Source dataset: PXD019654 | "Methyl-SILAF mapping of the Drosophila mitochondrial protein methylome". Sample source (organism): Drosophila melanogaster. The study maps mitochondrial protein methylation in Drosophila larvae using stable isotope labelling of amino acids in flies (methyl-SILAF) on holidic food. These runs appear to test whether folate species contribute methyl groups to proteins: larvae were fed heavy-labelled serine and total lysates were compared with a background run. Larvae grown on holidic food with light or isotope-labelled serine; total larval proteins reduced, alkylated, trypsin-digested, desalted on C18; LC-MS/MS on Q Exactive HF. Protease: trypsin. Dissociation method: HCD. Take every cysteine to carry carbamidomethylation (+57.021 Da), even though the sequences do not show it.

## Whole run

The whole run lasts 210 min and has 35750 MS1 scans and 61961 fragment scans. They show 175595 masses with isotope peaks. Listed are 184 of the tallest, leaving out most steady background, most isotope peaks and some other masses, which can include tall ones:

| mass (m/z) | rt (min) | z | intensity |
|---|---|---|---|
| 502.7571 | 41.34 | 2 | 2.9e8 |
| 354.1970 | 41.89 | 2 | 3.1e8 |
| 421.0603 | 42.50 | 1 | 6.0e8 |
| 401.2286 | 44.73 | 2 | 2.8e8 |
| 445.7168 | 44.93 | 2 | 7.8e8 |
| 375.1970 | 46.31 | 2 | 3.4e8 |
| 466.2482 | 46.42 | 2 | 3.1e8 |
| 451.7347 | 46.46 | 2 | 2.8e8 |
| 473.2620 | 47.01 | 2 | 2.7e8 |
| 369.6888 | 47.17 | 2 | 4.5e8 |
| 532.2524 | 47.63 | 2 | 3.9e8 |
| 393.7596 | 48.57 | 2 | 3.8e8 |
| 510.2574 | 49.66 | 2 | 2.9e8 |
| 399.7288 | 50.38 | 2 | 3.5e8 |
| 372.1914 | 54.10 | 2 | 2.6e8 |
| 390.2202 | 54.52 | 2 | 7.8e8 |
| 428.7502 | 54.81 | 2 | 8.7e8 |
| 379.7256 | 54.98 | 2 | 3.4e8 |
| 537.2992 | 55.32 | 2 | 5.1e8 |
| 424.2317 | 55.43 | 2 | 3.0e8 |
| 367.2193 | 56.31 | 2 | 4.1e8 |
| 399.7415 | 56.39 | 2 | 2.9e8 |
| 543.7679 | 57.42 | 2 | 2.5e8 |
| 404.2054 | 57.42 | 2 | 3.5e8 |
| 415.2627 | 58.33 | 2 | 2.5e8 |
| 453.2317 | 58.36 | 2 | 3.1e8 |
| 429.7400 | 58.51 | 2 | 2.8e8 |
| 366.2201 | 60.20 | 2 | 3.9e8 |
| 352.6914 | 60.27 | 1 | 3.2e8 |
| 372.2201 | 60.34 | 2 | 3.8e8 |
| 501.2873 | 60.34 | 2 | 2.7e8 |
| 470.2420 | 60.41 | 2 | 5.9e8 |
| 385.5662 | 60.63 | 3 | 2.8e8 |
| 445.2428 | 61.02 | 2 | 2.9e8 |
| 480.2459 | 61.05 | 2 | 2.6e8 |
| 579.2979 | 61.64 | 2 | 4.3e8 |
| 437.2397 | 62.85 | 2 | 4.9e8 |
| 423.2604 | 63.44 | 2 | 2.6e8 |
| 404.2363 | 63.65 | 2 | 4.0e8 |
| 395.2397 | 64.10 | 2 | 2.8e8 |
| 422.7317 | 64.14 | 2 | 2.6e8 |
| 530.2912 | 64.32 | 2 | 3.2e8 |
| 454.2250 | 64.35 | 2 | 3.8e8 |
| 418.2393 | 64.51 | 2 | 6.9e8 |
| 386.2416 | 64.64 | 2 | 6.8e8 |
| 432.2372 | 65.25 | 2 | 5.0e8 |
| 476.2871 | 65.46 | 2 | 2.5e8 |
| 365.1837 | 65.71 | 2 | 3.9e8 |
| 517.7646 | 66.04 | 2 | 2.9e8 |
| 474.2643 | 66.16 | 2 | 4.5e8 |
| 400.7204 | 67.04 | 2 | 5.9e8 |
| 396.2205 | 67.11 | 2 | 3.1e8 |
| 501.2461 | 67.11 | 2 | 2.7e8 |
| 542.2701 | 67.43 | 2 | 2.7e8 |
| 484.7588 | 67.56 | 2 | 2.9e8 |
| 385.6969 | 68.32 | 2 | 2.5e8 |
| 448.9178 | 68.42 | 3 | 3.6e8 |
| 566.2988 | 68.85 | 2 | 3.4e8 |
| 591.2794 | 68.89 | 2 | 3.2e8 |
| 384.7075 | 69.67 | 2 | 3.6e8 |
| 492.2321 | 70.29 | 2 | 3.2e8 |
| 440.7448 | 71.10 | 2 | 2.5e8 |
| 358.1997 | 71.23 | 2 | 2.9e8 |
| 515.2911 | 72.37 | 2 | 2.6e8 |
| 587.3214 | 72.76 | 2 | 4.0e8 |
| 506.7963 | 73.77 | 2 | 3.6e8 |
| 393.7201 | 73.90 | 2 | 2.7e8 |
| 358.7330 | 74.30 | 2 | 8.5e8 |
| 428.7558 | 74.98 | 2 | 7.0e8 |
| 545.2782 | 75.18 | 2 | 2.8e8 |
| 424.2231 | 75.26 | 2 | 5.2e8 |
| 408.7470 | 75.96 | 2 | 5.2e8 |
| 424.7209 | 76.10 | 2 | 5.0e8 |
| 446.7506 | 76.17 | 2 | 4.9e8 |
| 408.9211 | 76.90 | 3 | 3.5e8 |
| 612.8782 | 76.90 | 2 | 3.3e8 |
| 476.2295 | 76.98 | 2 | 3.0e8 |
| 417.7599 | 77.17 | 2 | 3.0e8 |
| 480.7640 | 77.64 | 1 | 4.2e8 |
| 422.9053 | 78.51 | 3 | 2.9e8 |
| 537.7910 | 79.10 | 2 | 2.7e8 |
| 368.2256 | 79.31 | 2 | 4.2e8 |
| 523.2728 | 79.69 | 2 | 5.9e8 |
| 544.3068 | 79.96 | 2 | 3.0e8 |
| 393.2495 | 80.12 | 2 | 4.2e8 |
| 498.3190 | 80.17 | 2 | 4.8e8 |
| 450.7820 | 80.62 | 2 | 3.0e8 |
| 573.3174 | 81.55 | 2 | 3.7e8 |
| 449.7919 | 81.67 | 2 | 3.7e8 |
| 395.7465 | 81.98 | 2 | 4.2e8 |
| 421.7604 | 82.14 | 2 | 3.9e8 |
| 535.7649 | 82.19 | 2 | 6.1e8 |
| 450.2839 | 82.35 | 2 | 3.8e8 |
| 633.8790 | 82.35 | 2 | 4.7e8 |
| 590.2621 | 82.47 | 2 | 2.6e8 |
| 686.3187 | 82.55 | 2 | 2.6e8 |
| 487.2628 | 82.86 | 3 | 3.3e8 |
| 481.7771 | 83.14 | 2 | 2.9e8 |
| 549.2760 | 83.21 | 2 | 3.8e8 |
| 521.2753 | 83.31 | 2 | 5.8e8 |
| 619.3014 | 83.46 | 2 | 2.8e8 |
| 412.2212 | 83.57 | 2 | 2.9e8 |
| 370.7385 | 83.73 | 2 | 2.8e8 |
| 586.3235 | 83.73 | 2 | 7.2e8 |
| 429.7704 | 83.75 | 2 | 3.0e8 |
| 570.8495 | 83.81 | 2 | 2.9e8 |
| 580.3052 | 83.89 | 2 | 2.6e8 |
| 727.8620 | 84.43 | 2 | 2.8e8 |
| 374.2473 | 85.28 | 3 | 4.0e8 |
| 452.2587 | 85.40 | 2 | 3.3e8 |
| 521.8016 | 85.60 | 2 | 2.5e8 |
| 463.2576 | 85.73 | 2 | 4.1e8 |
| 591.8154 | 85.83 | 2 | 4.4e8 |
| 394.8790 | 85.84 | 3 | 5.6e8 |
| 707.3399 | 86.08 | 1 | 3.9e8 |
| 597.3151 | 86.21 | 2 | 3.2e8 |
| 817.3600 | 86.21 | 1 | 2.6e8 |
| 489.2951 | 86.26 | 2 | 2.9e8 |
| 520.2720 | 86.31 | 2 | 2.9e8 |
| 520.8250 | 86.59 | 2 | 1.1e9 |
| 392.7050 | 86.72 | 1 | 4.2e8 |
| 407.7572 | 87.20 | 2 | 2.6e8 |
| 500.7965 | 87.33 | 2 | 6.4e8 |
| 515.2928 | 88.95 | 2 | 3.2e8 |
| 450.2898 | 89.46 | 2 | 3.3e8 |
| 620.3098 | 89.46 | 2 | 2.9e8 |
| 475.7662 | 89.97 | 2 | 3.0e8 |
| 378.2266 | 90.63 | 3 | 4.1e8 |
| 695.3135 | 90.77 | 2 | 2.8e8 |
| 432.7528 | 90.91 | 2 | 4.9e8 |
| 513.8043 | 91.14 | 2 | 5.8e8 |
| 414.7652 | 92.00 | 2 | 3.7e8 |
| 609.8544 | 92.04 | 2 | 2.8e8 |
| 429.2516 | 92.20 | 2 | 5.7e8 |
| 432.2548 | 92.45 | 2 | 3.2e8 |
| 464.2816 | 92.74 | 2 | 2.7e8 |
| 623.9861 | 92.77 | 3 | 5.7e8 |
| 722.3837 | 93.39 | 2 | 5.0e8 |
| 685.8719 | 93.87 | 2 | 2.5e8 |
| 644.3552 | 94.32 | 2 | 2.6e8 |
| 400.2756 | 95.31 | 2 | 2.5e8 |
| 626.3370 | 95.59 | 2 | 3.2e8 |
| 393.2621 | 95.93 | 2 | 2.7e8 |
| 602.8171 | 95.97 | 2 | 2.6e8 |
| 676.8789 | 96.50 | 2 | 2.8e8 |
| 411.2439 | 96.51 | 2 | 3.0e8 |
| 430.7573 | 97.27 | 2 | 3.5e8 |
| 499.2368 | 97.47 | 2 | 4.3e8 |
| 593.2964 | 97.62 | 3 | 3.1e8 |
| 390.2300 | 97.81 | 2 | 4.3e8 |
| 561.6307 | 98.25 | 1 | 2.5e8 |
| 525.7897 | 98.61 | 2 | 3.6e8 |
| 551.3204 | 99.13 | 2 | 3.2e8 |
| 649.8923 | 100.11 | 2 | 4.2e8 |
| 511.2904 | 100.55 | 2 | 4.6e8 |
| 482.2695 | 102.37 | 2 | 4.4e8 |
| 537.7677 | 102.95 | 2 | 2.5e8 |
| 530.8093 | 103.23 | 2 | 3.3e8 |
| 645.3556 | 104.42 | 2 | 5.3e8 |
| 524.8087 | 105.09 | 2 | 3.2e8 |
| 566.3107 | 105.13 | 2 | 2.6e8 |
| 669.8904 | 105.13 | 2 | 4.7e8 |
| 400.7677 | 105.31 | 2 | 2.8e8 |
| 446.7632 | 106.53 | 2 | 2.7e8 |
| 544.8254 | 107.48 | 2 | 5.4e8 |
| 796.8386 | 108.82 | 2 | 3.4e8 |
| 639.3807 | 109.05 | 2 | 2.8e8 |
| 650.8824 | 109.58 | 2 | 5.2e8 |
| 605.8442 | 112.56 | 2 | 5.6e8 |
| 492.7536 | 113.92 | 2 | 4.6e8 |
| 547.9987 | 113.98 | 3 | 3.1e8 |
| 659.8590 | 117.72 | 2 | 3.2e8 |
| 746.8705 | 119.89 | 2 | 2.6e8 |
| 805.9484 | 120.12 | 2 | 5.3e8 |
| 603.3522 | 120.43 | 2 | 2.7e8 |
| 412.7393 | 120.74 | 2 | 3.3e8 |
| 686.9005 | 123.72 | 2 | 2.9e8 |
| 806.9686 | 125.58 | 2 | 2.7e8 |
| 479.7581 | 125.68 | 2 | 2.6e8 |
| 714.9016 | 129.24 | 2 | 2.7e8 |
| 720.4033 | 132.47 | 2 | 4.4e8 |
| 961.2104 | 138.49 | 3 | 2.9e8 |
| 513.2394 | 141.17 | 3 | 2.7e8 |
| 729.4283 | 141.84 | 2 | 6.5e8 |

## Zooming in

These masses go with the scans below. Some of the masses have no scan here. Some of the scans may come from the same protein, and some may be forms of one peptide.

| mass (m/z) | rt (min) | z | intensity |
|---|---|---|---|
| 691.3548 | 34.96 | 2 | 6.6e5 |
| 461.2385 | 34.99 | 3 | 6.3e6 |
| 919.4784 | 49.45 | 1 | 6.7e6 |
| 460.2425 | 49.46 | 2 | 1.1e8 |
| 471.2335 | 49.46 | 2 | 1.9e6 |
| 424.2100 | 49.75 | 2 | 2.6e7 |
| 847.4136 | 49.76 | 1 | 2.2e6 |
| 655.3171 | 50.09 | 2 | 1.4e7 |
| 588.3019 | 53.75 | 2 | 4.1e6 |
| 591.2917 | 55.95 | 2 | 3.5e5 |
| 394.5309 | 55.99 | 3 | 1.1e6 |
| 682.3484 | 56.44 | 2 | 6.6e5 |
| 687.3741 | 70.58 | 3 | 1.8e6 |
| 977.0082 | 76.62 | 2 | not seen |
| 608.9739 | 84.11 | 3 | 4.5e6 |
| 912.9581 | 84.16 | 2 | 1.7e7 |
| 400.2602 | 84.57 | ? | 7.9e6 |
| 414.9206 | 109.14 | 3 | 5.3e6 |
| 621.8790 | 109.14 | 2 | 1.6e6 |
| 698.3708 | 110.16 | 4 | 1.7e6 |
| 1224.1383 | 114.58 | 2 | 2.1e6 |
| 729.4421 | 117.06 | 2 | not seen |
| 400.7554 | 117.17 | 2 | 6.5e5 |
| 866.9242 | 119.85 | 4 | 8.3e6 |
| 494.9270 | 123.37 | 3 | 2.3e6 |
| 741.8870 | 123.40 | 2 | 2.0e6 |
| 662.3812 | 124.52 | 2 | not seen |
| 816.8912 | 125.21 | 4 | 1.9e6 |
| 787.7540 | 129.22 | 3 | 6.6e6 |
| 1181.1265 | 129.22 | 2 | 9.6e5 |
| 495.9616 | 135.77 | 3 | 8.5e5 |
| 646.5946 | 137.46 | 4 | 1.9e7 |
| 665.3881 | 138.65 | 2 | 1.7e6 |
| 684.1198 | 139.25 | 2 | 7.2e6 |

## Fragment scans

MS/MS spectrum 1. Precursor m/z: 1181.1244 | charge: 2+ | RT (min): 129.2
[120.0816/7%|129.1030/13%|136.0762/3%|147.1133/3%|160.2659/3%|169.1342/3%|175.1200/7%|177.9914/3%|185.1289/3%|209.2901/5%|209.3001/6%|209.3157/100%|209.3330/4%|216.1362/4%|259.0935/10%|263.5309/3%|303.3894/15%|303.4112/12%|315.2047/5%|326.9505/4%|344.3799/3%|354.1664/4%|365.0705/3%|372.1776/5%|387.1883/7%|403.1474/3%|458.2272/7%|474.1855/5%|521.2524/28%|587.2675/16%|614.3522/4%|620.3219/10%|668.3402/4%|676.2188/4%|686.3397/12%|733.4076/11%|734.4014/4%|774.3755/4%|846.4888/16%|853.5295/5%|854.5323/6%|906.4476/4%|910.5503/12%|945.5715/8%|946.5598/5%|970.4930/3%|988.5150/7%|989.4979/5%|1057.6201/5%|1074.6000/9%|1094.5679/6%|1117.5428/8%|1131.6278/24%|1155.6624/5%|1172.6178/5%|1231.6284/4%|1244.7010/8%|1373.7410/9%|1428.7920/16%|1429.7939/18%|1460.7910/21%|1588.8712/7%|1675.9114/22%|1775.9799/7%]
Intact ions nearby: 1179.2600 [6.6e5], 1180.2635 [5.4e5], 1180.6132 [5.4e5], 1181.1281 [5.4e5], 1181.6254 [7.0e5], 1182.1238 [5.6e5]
Top hit: ALSDAEVSKSEIGEVLLVGGMTR
Confidence in the match: very strong
Identified fragments: 175.12 = y1, 185.13 = b2, 216.14 = int. SK, 315.20 = int. VSK, 387.19 = b4, 403.15 = int. SDAE, 458.23 = b5, 521.25 = y5, 587.27 = b6, 614.35 = y12-NH3 2+, 620.32 = y6, 686.34 = b7, 733.41 = y7, 846.49 = y8, 945.57 = y9, 970.49 = b10-H2O, 1074.60 = y10, 1117.54 = b11, 1131.63 = y11, 1172.62 = precursor-NH3 2+, 1244.70 = y12, 1373.74 = y13, 1460.79 = y14, 1588.87 = y15, 1675.91 = y16

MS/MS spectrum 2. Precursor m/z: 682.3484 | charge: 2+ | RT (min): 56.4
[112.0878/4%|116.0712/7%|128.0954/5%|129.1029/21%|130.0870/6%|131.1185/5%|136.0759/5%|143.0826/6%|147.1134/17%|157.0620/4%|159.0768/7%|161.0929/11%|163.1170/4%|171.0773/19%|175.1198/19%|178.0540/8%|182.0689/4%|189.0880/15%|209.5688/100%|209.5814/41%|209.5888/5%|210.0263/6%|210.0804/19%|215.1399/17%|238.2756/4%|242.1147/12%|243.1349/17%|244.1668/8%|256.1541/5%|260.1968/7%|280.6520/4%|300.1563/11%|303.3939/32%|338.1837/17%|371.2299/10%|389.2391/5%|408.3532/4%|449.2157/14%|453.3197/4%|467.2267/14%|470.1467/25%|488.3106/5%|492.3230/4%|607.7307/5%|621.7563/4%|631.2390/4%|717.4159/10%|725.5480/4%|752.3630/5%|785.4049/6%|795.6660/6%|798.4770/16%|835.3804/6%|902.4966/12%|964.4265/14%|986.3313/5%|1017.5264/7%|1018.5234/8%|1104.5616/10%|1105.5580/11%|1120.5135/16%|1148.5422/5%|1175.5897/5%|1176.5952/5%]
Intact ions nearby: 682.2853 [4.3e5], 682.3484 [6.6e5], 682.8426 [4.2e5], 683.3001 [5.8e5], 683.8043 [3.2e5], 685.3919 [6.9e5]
Top hit: STASDGQTQVEIK
Confidence in the match: strong
Identified fragments: 129.10 = y1-H2O, 130.09 = y1-NH3, 147.11 = y1, 161.09 = a2, 171.08 = b2-H2O, 189.09 = b2, 242.11 = b3-H2O, 260.20 = y2, 371.23 = y3-H2O, 389.24 = y3, 488.31 = y4, 717.42 = y6, 902.50 = y8, 1017.53 = y9, 1018.52 = y9 isotope, 1104.56 = y10, 1105.56 = y10 isotope, 1175.59 = y11, 1176.60 = y11 isotope

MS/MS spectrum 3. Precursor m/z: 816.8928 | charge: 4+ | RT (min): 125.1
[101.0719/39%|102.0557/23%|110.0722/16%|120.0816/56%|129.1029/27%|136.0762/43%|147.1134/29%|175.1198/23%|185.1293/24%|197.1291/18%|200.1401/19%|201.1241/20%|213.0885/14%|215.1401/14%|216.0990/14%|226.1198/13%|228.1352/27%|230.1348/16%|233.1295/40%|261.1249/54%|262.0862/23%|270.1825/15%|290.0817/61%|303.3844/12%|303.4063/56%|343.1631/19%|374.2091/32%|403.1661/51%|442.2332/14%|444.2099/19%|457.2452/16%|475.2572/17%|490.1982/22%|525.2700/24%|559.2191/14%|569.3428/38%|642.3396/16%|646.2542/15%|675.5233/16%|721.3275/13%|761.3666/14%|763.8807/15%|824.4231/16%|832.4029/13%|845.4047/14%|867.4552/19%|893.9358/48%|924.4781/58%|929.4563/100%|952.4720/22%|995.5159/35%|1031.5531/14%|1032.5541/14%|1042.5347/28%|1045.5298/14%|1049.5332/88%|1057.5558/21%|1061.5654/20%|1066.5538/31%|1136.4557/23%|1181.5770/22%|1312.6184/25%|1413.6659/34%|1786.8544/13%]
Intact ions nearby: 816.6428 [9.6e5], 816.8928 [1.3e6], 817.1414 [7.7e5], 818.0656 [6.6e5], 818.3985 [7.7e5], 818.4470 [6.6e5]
Top hit: CELSSSQQTDINLPYLTMDAAGPQHMNLK picked at isotope +2
Confidence in the match: very strong
Identified fragments: 101.07 = Imm-Q, 102.06 = Imm-E, 110.07 = Imm-H, 129.10 = y1-H2O, 136.08 = Imm-Y, 147.11 = y1, 197.13 = int. LT-H2O, 200.14 = int. IN-CO, 201.12 = int. LS, 215.14 = int. LT, 216.10 = int. SQ, 226.12 = int. PQ, 228.14 = int. IN, 233.13 = int. PY-CO, 261.12 = int. PY, 262.09 = a2, 290.08 = b2, 343.16 = int. DIN, 374.21 = int. LPY, 403.17 = b3, 444.21 = int. TDIN, 475.26 = int. PYLT, 490.20 = b4, 525.27 = y10-NH3 2+, 559.22 = b5-H2O, 642.34 = y5, 646.25 = b6-H2O, 721.33 = int. PYLTMD, 763.88 = y14 2+, 845.40 = y15 2+, 867.46 = y7, 893.94 = y16 2+, 924.48 = y8, 995.52 = y9, 1049.53 = y10-NH3, 1066.55 = y10, 1136.46 = b10, 1181.58 = y11, 1312.62 = y12, 1413.67 = y13, 1786.85 = y16

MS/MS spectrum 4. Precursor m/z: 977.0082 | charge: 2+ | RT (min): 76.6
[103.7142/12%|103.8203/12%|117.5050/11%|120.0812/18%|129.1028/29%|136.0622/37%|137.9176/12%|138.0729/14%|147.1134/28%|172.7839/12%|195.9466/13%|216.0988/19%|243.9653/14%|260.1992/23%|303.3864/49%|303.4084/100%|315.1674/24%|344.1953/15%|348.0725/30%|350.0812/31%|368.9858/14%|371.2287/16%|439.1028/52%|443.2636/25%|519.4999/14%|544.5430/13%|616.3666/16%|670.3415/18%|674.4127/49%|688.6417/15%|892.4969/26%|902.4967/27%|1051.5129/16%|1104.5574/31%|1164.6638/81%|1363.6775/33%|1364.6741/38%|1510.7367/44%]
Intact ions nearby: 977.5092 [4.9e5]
Relative to scan 2, this peptide measures about 589.32 Da heavier. Shared peaks include scan 2's y1, y2, y8 and y10.
Top hit: KSQVFSTASDGQTQVEIK
Confidence in the match: strong
Identified fragments: 120.08 = Imm-F, 129.10 = y1-H2O, 147.11 = y1, 260.20 = y2, 315.17 = int. SQV, 344.20 = b3, 371.23 = y3-H2O, 443.26 = b4, 616.37 = y5, 902.50 = y8, 1051.51 = b10, 1104.56 = y10, 1363.68 = y13, 1364.67 = y13 isotope, 1510.74 = y14

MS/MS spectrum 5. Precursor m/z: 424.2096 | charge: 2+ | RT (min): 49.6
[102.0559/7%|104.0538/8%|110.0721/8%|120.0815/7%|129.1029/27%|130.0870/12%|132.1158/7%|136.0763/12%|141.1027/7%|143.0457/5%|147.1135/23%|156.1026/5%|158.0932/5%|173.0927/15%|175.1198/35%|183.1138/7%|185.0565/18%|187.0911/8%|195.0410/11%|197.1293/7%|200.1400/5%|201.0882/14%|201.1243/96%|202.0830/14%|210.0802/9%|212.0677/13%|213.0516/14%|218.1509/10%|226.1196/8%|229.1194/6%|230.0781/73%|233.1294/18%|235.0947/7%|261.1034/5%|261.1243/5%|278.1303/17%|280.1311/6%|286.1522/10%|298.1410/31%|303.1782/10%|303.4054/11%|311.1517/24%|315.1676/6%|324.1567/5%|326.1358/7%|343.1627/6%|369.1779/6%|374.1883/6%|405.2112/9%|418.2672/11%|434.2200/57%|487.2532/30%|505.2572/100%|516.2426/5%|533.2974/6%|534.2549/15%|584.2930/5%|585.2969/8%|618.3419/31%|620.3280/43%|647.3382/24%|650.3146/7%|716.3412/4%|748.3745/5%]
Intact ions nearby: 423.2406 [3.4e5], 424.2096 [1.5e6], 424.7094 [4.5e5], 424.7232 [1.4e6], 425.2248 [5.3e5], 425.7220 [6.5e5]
Top hit: DNIAMQR
Confidence in the match: strong
Identified fragments: 104.05 = Imm-M, 158.09 = y1-NH3, 175.12 = y1, 202.08 = a2, 212.07 = b2-H2O, 213.05 = b2-NH3, 230.08 = b2, 286.15 = y2-NH3, 303.18 = y2, 315.17 = a3, 326.14 = b3-NH3, 343.16 = b3, 434.22 = y3, 505.26 = y4, 618.34 = y5

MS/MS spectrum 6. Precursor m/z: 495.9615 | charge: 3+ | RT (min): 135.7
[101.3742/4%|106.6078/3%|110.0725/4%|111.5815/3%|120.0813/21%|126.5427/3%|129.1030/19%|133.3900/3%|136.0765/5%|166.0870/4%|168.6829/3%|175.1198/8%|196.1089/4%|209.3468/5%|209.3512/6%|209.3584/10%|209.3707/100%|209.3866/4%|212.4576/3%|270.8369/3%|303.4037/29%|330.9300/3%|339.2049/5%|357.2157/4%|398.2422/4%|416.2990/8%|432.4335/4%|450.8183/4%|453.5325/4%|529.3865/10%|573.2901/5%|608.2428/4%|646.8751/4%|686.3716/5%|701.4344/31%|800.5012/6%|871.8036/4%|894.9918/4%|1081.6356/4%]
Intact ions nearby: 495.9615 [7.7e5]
Top hit: (fo)-SKLESLVGDLIKR
Confidence in the match: moderate
Also possible: S(fo)KLESLVGDLIKR - very weak
Identified fragments for the first candidate: 175.12 = y1, 339.20 = b3-H2O, 357.22 = b3, 416.30 = y3, 529.39 = y4, 573.29 = b5, 686.37 = b6, 701.43 = y6, 800.50 = y7

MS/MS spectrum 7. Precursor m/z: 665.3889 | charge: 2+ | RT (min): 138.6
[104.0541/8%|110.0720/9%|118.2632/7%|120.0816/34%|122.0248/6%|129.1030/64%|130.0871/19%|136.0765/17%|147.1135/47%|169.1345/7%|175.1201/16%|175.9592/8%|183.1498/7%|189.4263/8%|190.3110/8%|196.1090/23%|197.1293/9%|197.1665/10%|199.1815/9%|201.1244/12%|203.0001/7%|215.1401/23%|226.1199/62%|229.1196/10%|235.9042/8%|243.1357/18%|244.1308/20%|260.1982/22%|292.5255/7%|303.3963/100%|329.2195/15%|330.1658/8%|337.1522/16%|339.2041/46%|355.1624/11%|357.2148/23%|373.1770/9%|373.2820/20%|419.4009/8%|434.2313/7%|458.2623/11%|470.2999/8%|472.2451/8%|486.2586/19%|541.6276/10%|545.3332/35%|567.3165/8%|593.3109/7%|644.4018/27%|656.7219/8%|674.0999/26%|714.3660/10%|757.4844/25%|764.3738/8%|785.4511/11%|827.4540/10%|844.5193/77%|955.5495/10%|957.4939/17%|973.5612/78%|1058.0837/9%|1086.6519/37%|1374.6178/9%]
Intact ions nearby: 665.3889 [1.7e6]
Top hit: (fo)-SKLESLVGDLIK
Confidence in the match: strong
Identified fragments: 129.10 = y1-H2O, 130.09 = y1-NH3, 147.11 = y1, 201.12 = int. SL, 215.14 = int. LE-CO, 226.12 = b2-H2O, 229.12 = int. DL, 243.14 = int. LE, 244.13 = b2, 260.20 = y2, 329.22 = a3, 330.17 = int. LES, 339.20 = b3-H2O, 357.21 = b3, 373.28 = y3, 458.26 = a4, 470.30 = y4-H2O, 486.26 = b4, 545.33 = y5, 644.40 = y6, 757.48 = y7, 785.45 = b7, 844.52 = y8, 955.55 = y9-H2O, 957.49 = b9, 973.56 = y9, 1086.65 = y10

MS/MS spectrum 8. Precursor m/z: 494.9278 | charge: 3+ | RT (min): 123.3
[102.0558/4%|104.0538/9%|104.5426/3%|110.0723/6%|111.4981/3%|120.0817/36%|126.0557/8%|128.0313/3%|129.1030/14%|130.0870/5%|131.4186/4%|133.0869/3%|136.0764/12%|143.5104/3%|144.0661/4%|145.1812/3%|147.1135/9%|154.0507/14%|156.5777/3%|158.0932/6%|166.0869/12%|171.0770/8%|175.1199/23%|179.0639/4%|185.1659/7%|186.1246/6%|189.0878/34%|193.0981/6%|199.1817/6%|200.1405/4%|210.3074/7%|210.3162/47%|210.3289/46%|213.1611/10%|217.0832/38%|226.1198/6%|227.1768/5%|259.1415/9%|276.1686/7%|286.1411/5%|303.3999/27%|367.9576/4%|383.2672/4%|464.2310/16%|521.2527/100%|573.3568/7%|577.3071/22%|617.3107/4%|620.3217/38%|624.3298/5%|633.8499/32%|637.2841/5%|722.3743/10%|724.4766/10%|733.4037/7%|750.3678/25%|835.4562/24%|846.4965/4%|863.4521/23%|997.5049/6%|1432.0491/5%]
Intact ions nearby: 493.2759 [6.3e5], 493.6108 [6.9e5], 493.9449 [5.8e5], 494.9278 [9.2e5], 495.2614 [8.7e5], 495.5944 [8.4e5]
Compared with scan 1, the neutral mass is about 878.47 Da lighter. Recurring here: scan 1's y1, y5, y6, y7 and y8.
Top hit: SEIGEVLLVGGMTR plus a sodium ion in place of a proton (+21.982 Da), site not determined
Confidence in the match: strong
Identified fragments: 102.06 = Imm-E, 104.05 = Imm-M, 158.09 = y1-NH3, 175.12 = y1, 185.17 = int. VL-CO, 189.09 = a2, 199.18 = int. LL-CO, 213.16 = int. VL, 217.08 = b2, 227.18 = int. LL, 259.14 = y2-NH3, 276.17 = y2, 383.27 = int. LLVG, 464.23 = y4, 521.25 = y5, 577.31 = y11 2+, 620.32 = y6, 633.85 = y12 2+, 637.28 = b6, 722.37 = a7, 733.40 = y7, 750.37 = b7, 835.46 = a8, 846.50 = y8, 863.45 = b8

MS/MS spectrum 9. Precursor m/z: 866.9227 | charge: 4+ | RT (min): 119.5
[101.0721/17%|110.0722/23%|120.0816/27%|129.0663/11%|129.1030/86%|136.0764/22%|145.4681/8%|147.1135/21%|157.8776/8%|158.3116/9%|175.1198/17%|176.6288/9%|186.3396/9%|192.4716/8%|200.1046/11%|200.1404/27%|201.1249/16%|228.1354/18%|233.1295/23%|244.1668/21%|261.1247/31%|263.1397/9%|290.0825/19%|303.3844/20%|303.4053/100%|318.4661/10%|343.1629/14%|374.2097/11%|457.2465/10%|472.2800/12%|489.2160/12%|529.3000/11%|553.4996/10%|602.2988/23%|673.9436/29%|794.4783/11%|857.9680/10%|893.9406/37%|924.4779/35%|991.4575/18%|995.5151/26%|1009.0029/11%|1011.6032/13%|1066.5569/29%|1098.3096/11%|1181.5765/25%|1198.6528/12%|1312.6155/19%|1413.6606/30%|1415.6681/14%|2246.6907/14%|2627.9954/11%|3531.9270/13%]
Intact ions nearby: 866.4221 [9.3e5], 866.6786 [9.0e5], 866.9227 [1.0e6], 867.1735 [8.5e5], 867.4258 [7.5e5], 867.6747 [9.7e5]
Top hit: AKCELSSSQQTDINLPYLTMDAAGPQHMNLK picked at isotope +3
Confidence in the match: moderate
Also possible: AKCELSSSQQTDIN(deam)LPYLTMDAAGPQHMNLK picked at isotope +2 - very weak
Identified fragments for the first candidate: 101.07 = Imm-Q, 110.07 = Imm-H, 129.10 = y1-H2O, 136.08 = Imm-Y, 147.11 = y1, 200.10 = int. AAG, 200.14 = b2, 343.16 = int. DIN, 374.21 = int. LPY, 489.22 = b4, 602.30 = b5, 893.94 = y16 2+, 924.48 = y8, 991.46 = b9, 995.52 = y9, 1066.56 = y10, 1181.58 = y11, 1312.62 = y12, 1413.66 = y13

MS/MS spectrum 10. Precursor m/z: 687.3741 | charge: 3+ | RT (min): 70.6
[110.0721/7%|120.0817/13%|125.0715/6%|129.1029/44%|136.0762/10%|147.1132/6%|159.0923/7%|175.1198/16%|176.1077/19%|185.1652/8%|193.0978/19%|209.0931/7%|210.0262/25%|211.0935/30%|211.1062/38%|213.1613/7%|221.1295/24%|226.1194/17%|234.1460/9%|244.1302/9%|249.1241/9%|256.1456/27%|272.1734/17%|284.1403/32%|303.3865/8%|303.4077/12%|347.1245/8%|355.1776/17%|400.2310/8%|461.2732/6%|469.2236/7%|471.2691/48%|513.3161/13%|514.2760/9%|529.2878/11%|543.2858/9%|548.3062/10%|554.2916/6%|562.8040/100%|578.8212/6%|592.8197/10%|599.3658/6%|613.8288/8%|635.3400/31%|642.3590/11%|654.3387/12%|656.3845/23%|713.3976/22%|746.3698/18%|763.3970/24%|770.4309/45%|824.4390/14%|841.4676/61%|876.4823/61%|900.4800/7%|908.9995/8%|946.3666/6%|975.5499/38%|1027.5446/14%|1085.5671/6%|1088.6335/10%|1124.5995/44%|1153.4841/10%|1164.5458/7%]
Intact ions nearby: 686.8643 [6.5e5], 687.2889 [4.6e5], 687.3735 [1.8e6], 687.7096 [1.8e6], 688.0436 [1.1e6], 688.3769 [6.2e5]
Top hit: DKGTGKEQQIVIQSSGGLSK
Confidence in the match: very strong
Identified fragments: 129.10 = y1-H2O, 147.11 = y1, 226.12 = b2-H2O, 234.15 = y2, 244.13 = b2, 461.27 = y5, 543.29 = b10 2+, 548.31 = y6, 592.82 = b11 2+, 635.34 = y7, 713.40 = b13 2+, 746.37 = y8-NH3, 763.40 = y8, 876.48 = y9, 900.48 = y18-NH3 2+, 909.00 = y18 2+, 975.55 = y10, 1085.57 = b10, 1088.63 = y11
Apparently also in the isolation window: FTPWANGKPAQR, 2+, precursor 686.86. Ions: 175.12 = y1, 249.12 = b2, 471.27 = y4, 599.37 = y5, 656.38 = y6, 770.43 = y7, 841.47 = y8, 1027.54 = y9, 1124.60 = y10

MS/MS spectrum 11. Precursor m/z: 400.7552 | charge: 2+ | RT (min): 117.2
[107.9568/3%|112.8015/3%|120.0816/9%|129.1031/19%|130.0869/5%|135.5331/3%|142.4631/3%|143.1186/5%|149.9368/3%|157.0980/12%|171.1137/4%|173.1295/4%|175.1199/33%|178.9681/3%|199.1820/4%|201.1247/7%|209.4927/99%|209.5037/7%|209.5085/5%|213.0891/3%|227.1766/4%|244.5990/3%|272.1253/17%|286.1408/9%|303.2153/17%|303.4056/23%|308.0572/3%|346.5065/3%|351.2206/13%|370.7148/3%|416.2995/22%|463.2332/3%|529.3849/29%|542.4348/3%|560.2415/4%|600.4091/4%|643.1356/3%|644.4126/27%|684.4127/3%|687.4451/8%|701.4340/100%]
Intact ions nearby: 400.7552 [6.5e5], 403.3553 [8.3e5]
Top hit: VGDLIKR
Confidence in the match: very strong
Identified fragments: 129.10 = a2, 157.10 = b2, 175.12 = y1, 199.18 = int. LI-CO, 227.18 = int. LI, 272.13 = b3, 286.14 = int. GDL, 303.22 = y2, 351.22 = y6 2+, 416.30 = y3, 529.38 = y4, 644.41 = y5, 684.41 = y6-NH3, 701.43 = y6

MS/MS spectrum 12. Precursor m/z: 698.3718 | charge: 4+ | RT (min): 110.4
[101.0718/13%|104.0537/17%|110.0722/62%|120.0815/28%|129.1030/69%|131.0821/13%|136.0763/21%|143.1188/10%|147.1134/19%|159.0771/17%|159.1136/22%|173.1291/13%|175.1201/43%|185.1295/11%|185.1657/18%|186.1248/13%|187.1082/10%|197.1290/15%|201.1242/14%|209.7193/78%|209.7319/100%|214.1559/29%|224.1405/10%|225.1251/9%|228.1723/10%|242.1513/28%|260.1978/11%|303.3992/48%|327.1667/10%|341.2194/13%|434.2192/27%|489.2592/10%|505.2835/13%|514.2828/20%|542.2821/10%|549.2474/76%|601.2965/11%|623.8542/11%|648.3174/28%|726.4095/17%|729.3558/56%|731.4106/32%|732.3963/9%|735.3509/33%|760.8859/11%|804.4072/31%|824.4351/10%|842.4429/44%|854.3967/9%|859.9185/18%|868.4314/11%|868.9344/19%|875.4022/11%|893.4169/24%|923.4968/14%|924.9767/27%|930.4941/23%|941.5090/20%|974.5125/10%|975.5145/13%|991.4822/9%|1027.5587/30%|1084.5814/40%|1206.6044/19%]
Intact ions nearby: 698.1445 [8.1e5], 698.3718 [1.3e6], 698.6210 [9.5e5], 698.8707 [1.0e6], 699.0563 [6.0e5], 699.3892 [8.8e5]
Top hit: GTGKEQQIVIQSSGGLSKDEIENMIK picked at isotope +1
Confidence in the match: very strong
Identified fragments: 101.07 = Imm-Q, 104.05 = Imm-M, 129.10 = y1-H2O, 131.08 = a2, 147.11 = y1, 159.08 = b2, 260.20 = y2, 327.17 = b4-NH3, 341.22 = int. QIV, 505.28 = y4, 601.30 = b6, 729.36 = b7, 760.89 = y14 2+, 804.41 = y15 2+, 824.44 = b8-H2O, 842.44 = b8, 859.92 = y16-NH3 2+, 868.43 = y16 2+, 868.93 = y16 2+ isotope, 923.50 = b9-H2O, 924.98 = y17 2+, 941.51 = b9, 974.51 = y18 2+, 991.48 = y8, 1206.60 = y10

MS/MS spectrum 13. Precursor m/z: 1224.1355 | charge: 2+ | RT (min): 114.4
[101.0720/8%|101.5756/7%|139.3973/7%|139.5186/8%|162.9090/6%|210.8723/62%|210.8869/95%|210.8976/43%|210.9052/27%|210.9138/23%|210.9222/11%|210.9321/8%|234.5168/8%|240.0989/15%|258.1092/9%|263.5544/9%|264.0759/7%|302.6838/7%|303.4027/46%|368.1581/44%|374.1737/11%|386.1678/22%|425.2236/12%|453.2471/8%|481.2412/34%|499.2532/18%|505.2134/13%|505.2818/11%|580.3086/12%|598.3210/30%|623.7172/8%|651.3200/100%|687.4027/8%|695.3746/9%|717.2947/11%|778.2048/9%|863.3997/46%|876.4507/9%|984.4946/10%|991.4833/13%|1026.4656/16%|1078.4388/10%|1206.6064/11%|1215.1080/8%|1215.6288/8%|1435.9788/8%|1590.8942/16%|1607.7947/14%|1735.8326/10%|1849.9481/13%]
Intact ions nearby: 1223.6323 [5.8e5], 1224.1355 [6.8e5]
Top hit: EQQIVIQSSGGLSKDEIENMIK picked at isotope +1
Confidence in the match: strong
Identified fragments: 101.07 = Imm-Q, 240.10 = b2-H2O, 258.11 = b2, 368.16 = b3-H2O, 386.17 = b3, 481.24 = b4-H2O, 499.25 = b4, 505.28 = y4, 580.31 = b5-H2O, 598.32 = b5, 876.45 = y7, 991.48 = y8, 1206.61 = y10, 1215.11 = precursor-NH3 2+, 1607.79 = y15

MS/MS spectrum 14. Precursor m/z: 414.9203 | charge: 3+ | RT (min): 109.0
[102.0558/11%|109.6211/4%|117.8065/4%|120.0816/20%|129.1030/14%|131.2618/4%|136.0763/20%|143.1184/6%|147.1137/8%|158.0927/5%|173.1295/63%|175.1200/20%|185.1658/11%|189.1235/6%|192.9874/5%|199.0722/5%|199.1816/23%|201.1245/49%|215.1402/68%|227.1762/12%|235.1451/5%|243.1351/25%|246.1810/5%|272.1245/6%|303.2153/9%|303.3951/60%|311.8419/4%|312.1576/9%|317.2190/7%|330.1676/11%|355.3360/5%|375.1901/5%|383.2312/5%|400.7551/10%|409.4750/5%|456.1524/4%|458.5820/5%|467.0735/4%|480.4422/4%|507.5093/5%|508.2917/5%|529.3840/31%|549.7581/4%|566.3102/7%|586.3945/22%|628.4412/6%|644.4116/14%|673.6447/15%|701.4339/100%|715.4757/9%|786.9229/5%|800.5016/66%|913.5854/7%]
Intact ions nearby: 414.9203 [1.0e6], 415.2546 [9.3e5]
Compared with scan 11, this peptide measures about 442.24 Da heavier. Recurring here: that scan's y1, y2, y4, y5 and y6.
Top hit: LESLVGDLIKR
Confidence in the match: very strong
Identified fragments: 102.06 = Imm-E, 158.09 = y1-NH3, 173.13 = int. SL-CO, 175.12 = y1, 199.18 = int. LI-CO, 201.12 = int. SL, 215.14 = a2, 227.18 = int. LI, 243.14 = b2, 272.12 = int. VGD, 303.22 = y2, 312.16 = b3-H2O, 330.17 = b3, 400.76 = y7 2+, 529.38 = y4, 644.41 = y5, 701.43 = y6, 800.50 = y7, 913.59 = y8

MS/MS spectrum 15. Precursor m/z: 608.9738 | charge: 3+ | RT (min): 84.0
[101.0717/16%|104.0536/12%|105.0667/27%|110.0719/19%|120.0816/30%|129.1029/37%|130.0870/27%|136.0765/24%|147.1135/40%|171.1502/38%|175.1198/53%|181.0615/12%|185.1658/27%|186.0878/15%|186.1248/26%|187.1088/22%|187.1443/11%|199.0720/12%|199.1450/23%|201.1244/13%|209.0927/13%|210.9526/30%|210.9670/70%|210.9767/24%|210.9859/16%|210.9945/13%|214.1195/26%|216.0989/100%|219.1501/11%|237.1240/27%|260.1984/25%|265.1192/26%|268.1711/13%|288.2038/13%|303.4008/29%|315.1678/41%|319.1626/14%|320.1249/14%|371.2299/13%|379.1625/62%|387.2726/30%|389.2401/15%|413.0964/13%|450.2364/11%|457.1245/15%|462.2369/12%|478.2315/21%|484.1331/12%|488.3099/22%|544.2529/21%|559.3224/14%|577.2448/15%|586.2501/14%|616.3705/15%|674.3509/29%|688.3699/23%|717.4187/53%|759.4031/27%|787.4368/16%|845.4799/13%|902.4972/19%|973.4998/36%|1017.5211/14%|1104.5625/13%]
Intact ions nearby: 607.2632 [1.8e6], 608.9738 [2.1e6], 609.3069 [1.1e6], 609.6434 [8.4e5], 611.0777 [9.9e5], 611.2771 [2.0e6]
Compared with scan 4, the neutral mass is about 128.10 Da lighter. The peaks in common include that scan's y1, y2, y5, y8 and y10. Moved by the same mass: that scan's b3 to 216.10 (b2 here), b4 to 315.17 (b3 here).
Top hit: SQVFSTASDGQTQVEIK
Confidence in the match: very strong
Identified fragments: 101.07 = Imm-Q, 120.08 = Imm-F, 129.10 = y1-H2O, 130.09 = y1-NH3, 147.11 = y1, 199.07 = b2-NH3, 216.10 = b2, 260.20 = y2, 315.17 = b3, 371.23 = y3-H2O, 389.24 = y3, 462.24 = b4, 488.31 = y4, 616.37 = y5, 717.42 = y6, 845.48 = y7, 902.50 = y8, 1017.52 = y9, 1104.56 = y10

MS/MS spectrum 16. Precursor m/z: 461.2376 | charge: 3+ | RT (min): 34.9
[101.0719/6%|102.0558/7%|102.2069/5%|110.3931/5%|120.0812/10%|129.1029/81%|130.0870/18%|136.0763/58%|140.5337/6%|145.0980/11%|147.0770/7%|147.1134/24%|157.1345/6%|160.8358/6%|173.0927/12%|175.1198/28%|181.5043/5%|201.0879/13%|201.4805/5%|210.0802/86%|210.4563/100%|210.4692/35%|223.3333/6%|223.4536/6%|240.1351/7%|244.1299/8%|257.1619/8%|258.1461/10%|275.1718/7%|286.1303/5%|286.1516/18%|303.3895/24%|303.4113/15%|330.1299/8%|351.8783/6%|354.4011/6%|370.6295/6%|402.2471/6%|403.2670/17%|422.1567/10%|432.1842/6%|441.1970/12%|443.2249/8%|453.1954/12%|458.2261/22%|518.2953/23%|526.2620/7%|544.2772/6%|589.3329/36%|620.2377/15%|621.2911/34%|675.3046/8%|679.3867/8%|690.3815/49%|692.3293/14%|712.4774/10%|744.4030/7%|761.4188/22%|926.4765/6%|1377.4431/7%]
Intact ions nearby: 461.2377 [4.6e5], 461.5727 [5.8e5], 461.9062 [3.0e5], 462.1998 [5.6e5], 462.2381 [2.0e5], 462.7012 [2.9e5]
Top hit: KAEEYATADKQK
Confidence in the match: very strong
Identified fragments: 101.07 = Imm-Q, 102.06 = Imm-E, 129.10 = y1-H2O, 130.09 = y1-NH3, 136.08 = Imm-Y, 147.11 = y1, 244.13 = int. ATA, 257.16 = y2-H2O, 258.15 = y2-NH3, 275.17 = y2, 330.13 = int. AEE, 403.27 = y3, 422.16 = int. EEY, 441.20 = b4-NH3, 443.22 = int. ADKQ, 458.23 = b4, 518.30 = y4, 589.33 = y5, 621.29 = b5, 675.30 = b6-NH3, 690.38 = y6, 692.33 = b6, 761.42 = y7

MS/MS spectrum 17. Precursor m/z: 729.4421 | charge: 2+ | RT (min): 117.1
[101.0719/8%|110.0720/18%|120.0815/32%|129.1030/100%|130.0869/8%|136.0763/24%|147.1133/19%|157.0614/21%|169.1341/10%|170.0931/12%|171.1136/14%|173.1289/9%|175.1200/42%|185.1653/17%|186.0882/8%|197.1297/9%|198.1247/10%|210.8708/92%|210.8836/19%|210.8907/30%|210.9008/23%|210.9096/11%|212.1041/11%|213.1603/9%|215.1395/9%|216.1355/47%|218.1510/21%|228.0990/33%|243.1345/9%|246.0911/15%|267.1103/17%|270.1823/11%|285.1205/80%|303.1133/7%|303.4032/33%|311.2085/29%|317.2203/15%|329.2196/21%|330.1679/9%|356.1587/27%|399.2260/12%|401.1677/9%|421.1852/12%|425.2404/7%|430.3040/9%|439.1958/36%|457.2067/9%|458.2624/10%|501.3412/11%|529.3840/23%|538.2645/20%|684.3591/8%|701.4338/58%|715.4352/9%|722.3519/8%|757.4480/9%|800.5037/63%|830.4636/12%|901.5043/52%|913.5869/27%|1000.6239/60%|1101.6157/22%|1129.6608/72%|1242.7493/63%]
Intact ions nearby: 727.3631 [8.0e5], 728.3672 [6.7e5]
Relative to scan 14, this peptide measures about 215.13 Da heavier. The peaks in common include scan 14's y1, y4, y6, y7 and y8. Moved by the same mass: scan 14's b2 to 458.26 (b4 here).
Top hit: SKLESLVGDLIKR
Confidence in the match: very strong
Identified fragments: 175.12 = y1, 198.12 = b2-H2O, 216.14 = b2, 270.18 = int. LVG, 311.21 = b3-H2O, 329.22 = b3, 330.17 = int. LES, 399.23 = b8-NH3 2+, 458.26 = b4, 529.38 = y4, 701.43 = y6, 757.45 = b7, 800.50 = y7, 913.59 = y8, 1000.62 = y9, 1129.66 = y10, 1242.75 = y11

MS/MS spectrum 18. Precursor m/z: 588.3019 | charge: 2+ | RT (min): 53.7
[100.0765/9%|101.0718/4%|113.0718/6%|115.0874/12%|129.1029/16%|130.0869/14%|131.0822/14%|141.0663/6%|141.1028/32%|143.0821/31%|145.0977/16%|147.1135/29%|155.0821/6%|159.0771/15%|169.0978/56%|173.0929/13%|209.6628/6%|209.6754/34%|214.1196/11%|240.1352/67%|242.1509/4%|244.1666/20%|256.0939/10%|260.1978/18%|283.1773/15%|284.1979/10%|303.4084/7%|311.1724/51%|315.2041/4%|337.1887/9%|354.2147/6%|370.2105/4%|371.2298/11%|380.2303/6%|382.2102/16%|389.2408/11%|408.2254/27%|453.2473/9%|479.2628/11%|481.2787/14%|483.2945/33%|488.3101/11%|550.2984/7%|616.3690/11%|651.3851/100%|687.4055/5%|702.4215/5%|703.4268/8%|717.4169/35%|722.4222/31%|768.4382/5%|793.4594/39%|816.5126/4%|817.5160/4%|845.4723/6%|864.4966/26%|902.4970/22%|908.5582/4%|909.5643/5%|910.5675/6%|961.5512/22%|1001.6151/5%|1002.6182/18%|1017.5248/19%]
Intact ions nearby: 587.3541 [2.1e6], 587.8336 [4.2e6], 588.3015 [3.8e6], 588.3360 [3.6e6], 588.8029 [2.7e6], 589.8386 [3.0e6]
Relative to scan 2, the neutral mass is about 188.09 Da lighter. Recurring here: that scan's y1, y2, y3, y4, y6, y8 and y9.
Top hit: ASDGQTQVEIK
Confidence in the match: very strong
Identified fragments: 101.07 = Imm-Q, 129.10 = y1-H2O, 130.09 = y1-NH3, 131.08 = a2, 141.07 = b2-H2O, 147.11 = y1, 159.08 = b2, 256.09 = b3-H2O, 260.20 = y2, 371.23 = y3-H2O, 389.24 = y3, 488.31 = y4, 616.37 = y5, 717.42 = y6, 845.47 = y7, 902.50 = y8, 1017.52 = y9

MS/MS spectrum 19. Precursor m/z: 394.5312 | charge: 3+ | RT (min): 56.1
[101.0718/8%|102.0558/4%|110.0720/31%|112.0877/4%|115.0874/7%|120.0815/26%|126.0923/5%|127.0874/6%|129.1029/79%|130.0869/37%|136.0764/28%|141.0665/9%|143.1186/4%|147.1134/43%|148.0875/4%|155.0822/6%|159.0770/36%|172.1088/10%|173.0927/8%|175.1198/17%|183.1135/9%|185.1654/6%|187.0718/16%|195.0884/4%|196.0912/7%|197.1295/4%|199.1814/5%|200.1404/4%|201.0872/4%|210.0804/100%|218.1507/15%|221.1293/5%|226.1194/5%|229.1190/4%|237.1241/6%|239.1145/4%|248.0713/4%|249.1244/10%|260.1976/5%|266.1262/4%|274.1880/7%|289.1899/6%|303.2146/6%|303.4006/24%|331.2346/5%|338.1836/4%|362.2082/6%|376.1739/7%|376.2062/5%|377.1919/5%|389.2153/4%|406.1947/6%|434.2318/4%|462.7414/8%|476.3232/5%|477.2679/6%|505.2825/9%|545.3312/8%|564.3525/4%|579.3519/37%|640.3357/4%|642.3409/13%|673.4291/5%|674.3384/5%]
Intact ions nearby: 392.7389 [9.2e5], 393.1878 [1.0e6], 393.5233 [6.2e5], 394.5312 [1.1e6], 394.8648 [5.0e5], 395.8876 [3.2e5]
Top hit: DAAGPQHMNLK
Confidence in the match: very strong
Identified fragments: 101.07 = Imm-Q, 110.07 = Imm-H, 129.10 = y1-H2O, 130.09 = y1-NH3, 147.11 = y1, 159.08 = a2, 187.07 = b2, 226.12 = int. AGP, 260.20 = y2, 377.19 = y6-NH3 2+, 434.23 = y7 2+, 462.74 = y8 2+, 505.28 = y4, 642.34 = y5

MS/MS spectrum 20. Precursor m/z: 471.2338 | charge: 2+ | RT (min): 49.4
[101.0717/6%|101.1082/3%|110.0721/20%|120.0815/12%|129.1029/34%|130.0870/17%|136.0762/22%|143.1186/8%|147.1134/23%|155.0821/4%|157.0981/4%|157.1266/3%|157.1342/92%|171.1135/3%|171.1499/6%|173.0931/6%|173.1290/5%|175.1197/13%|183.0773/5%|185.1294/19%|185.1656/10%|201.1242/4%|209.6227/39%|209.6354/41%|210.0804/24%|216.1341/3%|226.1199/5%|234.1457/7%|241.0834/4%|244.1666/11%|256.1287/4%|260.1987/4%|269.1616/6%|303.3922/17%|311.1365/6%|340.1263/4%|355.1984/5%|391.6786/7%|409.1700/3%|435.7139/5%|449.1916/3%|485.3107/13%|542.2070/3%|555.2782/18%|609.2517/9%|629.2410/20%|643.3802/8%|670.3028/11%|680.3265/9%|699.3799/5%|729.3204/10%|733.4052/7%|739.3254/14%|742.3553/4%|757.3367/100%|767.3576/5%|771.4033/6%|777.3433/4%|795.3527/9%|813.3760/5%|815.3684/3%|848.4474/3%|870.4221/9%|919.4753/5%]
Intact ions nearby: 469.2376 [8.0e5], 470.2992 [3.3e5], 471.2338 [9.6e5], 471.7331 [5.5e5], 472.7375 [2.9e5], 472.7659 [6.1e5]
Top hit: ALSDAEVSK plus a sodium ion in place of a proton (+21.982 Da), site not determined
Confidence in the match: strong
Identified fragments: 101.11 = Imm-K, 129.10 = y1-H2O, 130.09 = y1-NH3, 147.11 = y1, 157.13 = a2, 173.13 = int. LS-CO, 185.13 = b2, 201.12 = int. LS, 216.13 = y2-H2O, 234.15 = y2, 244.17 = a3, 409.17 = int. AE(na)VS, 435.71 = y8 2+, 555.28 = y5, 609.25 = b6, 670.30 = y6, 739.33 = y7-H2O, 757.34 = y7, 767.36 = a8, 777.34 = b8-H2O, 795.35 = b8, 870.42 = y8

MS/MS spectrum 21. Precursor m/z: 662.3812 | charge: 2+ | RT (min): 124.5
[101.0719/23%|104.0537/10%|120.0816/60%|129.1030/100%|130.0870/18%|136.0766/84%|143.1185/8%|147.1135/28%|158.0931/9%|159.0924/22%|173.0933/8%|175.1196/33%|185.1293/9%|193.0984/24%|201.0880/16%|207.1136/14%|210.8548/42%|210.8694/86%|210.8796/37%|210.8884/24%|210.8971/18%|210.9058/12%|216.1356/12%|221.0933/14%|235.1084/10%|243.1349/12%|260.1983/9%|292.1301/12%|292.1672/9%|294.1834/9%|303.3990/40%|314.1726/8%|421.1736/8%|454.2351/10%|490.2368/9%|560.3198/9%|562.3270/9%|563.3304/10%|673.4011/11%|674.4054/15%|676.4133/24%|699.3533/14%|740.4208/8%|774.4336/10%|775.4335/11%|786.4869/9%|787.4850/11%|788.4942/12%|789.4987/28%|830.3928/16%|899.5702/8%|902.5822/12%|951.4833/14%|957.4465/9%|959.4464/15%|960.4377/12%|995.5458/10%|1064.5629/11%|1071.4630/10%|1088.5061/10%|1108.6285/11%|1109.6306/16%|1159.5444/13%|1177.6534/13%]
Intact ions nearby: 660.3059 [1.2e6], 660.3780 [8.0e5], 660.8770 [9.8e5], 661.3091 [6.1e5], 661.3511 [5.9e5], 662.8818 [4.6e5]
Top hit: SKLESLVGDLIK plus a sodium ion in place of a proton (+21.982 Da), site not determined
Confidence in the match: weak
Identified fragments: 129.10 = y1-H2O, 130.09 = y1-NH3, 147.11 = y1, 216.14 = b2, 260.20 = y2, 951.48 = b9, 995.55 = y9, 1064.56 = b10, 1108.63 = y10, 1177.65 = b11

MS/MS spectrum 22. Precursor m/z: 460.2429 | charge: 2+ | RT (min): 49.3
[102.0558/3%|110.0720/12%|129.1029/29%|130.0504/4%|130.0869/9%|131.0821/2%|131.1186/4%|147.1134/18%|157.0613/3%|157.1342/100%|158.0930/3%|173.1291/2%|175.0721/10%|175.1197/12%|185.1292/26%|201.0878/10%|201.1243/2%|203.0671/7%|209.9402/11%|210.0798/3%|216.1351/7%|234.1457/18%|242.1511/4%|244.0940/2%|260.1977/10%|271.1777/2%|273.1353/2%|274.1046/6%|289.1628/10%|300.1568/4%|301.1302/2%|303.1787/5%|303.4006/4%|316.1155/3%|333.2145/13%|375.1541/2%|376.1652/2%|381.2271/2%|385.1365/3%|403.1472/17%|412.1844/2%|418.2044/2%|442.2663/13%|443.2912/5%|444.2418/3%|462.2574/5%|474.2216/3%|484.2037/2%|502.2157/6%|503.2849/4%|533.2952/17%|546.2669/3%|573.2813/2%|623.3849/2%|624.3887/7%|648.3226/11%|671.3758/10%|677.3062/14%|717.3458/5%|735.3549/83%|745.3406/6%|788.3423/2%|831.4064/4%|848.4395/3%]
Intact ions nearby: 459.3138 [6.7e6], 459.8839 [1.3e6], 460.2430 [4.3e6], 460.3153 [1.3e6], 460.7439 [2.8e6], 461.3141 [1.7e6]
Compared with scan 20, this peptide measures about 21.98 Da lighter. The peaks in common include scan 20's b2, y1 and y2. Shifted by that mass: that scan's y5 to 533.30, y6 to 648.32, y7 to 735.35, y8 to 848.44.
Top hit: ALSDAEVSK
Confidence in the match: very strong
Identified fragments: 102.06 = Imm-E, 129.10 = y1-H2O, 130.09 = y1-NH3, 147.11 = y1, 157.13 = a2, 173.13 = int. LS-CO, 175.07 = int. SD-CO, 185.13 = b2, 201.09 = int. AE, 201.12 = int. LS, 203.07 = int. SD, 216.14 = y2-H2O, 234.15 = y2, 274.10 = int. SDA, 300.16 = int. AEV, 316.12 = int. DAE, 333.21 = y3, 403.15 = int. SDAE, 462.26 = y4, 533.30 = y5, 648.32 = y6, 717.35 = y7-H2O, 735.35 = y7, 831.41 = y8-NH3, 848.44 = y8
Apparently also in the isolation window: IQMQDAGR, 2+, precursor 459.73. Ions: 175.12 = y1, 242.15 = b2, 303.18 = y3, 418.20 = y4, 546.27 = y5, 677.31 = y6

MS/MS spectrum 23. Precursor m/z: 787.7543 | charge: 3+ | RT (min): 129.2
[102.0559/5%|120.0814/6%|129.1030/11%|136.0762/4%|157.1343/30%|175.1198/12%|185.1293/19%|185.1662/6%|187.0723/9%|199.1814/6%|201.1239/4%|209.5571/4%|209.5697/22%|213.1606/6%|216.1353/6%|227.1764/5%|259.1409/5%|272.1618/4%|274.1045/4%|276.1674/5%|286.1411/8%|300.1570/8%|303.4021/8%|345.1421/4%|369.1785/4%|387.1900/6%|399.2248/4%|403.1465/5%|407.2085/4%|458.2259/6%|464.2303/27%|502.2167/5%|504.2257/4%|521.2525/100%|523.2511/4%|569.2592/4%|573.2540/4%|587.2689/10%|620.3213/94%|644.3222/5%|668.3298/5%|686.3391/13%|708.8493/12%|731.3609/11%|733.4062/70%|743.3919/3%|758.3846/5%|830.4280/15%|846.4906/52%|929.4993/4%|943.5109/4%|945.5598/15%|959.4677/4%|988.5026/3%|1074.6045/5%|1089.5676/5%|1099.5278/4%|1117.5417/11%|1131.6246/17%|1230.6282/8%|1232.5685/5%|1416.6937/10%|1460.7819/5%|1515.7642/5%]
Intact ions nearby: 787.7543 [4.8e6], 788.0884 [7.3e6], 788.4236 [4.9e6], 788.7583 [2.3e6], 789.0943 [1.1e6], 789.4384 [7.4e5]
Same neutral mass as scan 1, in a different charge state and at about the same time. Shared peaks include scan 1's y5, y6, y7, y8, y9, y10, y11 and y14.
Top hit: ALSDAEVSKSEIGEVLLVGGMTR
Confidence in the match: very strong
Identified fragments: 102.06 = Imm-E, 157.13 = a2, 175.12 = y1, 185.13 = b2, 185.17 = int. VL-CO, 187.07 = int. DA, 199.18 = int. LL-CO, 201.12 = int. LS, 213.16 = int. VL, 216.14 = int. SK, 227.18 = int. LL, 259.14 = y2-NH3, 272.16 = b3, 274.10 = int. SDA, 276.17 = y2, 286.14 = int. GEV, 300.16 = int. AEV, 369.18 = b4-H2O, 387.19 = b4, 399.22 = int. IGEV, 403.15 = int. SDAE, 407.21 = y3, 458.23 = b5, 464.23 = y4, 504.23 = y5-NH3, 521.25 = y5, 569.26 = b6-H2O, 587.27 = b6, 620.32 = y6, 644.32 = b13 2+, 668.33 = b7-H2O, 686.34 = b7, 708.85 = b14 2+, 733.41 = y7, 758.38 = b15 2+, 846.49 = y8, 943.51 = y18-H2O 2+, 945.56 = y9, 988.50 = b10, 1074.60 = y10, 1099.53 = b11-H2O, 1117.54 = b11, 1131.62 = y11, 1230.63 = b12, 1416.69 = b14, 1460.78 = y14, 1515.76 = b15

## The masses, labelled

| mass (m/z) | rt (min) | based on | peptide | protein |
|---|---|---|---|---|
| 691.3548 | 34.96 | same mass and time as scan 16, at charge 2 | KAEEYATADKQK | Hsc70-5 |
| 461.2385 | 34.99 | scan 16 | KAEEYATADKQK | Hsc70-5 |
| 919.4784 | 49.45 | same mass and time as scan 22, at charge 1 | ALSDAEVSK | Hsc70-5 |
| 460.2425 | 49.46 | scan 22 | ALSDAEVSK | Hsc70-5 |
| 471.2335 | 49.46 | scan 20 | ALSDAEVSK with a sodium ion in place of a proton (+21.982 Da) (unlocalised) | Hsc70-5 |
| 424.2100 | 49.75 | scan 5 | DNIAMQR | Hsc70-5 |
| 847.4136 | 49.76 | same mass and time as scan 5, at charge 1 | DNIAMQR | Hsc70-5 |
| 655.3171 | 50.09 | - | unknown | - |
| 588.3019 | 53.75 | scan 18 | ASDGQTQVEIK | Hsc70-5 |
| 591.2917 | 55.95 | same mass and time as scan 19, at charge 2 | DAAGPQHMNLK | Hsc70-5 |
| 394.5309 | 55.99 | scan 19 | DAAGPQHMNLK | Hsc70-5 |
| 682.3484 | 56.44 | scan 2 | STASDGQTQVEIK | Hsc70-5 |
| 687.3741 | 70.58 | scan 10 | DKGTGKEQQIVIQSSGGLSK | Hsc70-5 |
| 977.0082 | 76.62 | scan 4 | KSQVFSTASDGQTQVEIK | Hsc70-5 |
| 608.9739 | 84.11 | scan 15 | SQVFSTASDGQTQVEIK | Hsc70-5 |
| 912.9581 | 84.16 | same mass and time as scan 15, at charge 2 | SQVFSTASDGQTQVEIK | Hsc70-5 |
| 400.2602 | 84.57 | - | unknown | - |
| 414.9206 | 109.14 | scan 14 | LESLVGDLIKR | Hsc70-5 |
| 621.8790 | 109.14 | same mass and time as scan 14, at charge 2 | LESLVGDLIKR | Hsc70-5 |
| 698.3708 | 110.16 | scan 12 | GTGKEQQIVIQSSGGLSKDEIENMIK picked at isotope +1 | Hsc70-5 |
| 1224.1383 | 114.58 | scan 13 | EQQIVIQSSGGLSKDEIENMIK picked at isotope +1 | Hsc70-5 |
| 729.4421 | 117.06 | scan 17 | SKLESLVGDLIKR | Hsc70-5 |
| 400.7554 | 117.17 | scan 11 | VGDLIKR | Hsc70-5 |
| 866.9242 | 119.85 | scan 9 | AKCELSSSQQTDINLPYLTMDAAGPQHMNLK picked at isotope +3 (uncertain) | Hsc70-5 |
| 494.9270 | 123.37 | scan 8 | SEIGEVLLVGGMTR, carrying a sodium ion in place of a proton (+21.982 Da) at an undetermined site | Hsc70-5 |
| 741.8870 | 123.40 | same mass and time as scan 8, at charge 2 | SEIGEVLLVGGMTR + a sodium ion in place of a proton (+21.982 Da) (site open) | Hsc70-5 |
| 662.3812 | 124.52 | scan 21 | SKLESLVGDLIK plus a sodium ion in place of a proton (+21.982 Da), site not determined (only a guess) | Hsc70-5, if the peptide is right |
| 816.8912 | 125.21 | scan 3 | CELSSSQQTDINLPYLTMDAAGPQHMNLK picked at isotope +2 | Hsc70-5 |
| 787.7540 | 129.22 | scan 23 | ALSDAEVSKSEIGEVLLVGGMTR | Hsc70-5 |
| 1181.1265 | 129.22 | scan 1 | ALSDAEVSKSEIGEVLLVGGMTR | Hsc70-5 |
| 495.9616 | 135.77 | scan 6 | (fo)-SKLESLVGDLIKR (site uncertain) | Hsc70-5 |
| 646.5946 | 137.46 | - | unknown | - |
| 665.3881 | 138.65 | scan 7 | (fo)-SKLESLVGDLIK | Hsc70-5 |
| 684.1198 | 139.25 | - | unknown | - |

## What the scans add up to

- Scans 1, 2, 3, 4, 5, 6, 7, 8, 9, 10, 11, 12, 13, 14, 15, 16, 17, 18, 19, 20, 22 and 23: 19 peptides of Heat shock 70 kDa protein cognate 5 (Hsc70-5, P29845). These scans cover residues 301-307, 315-345, 349-361, 369-391, 468-485 and 536-575 of its 686 residues. Scan 21 may belong here too.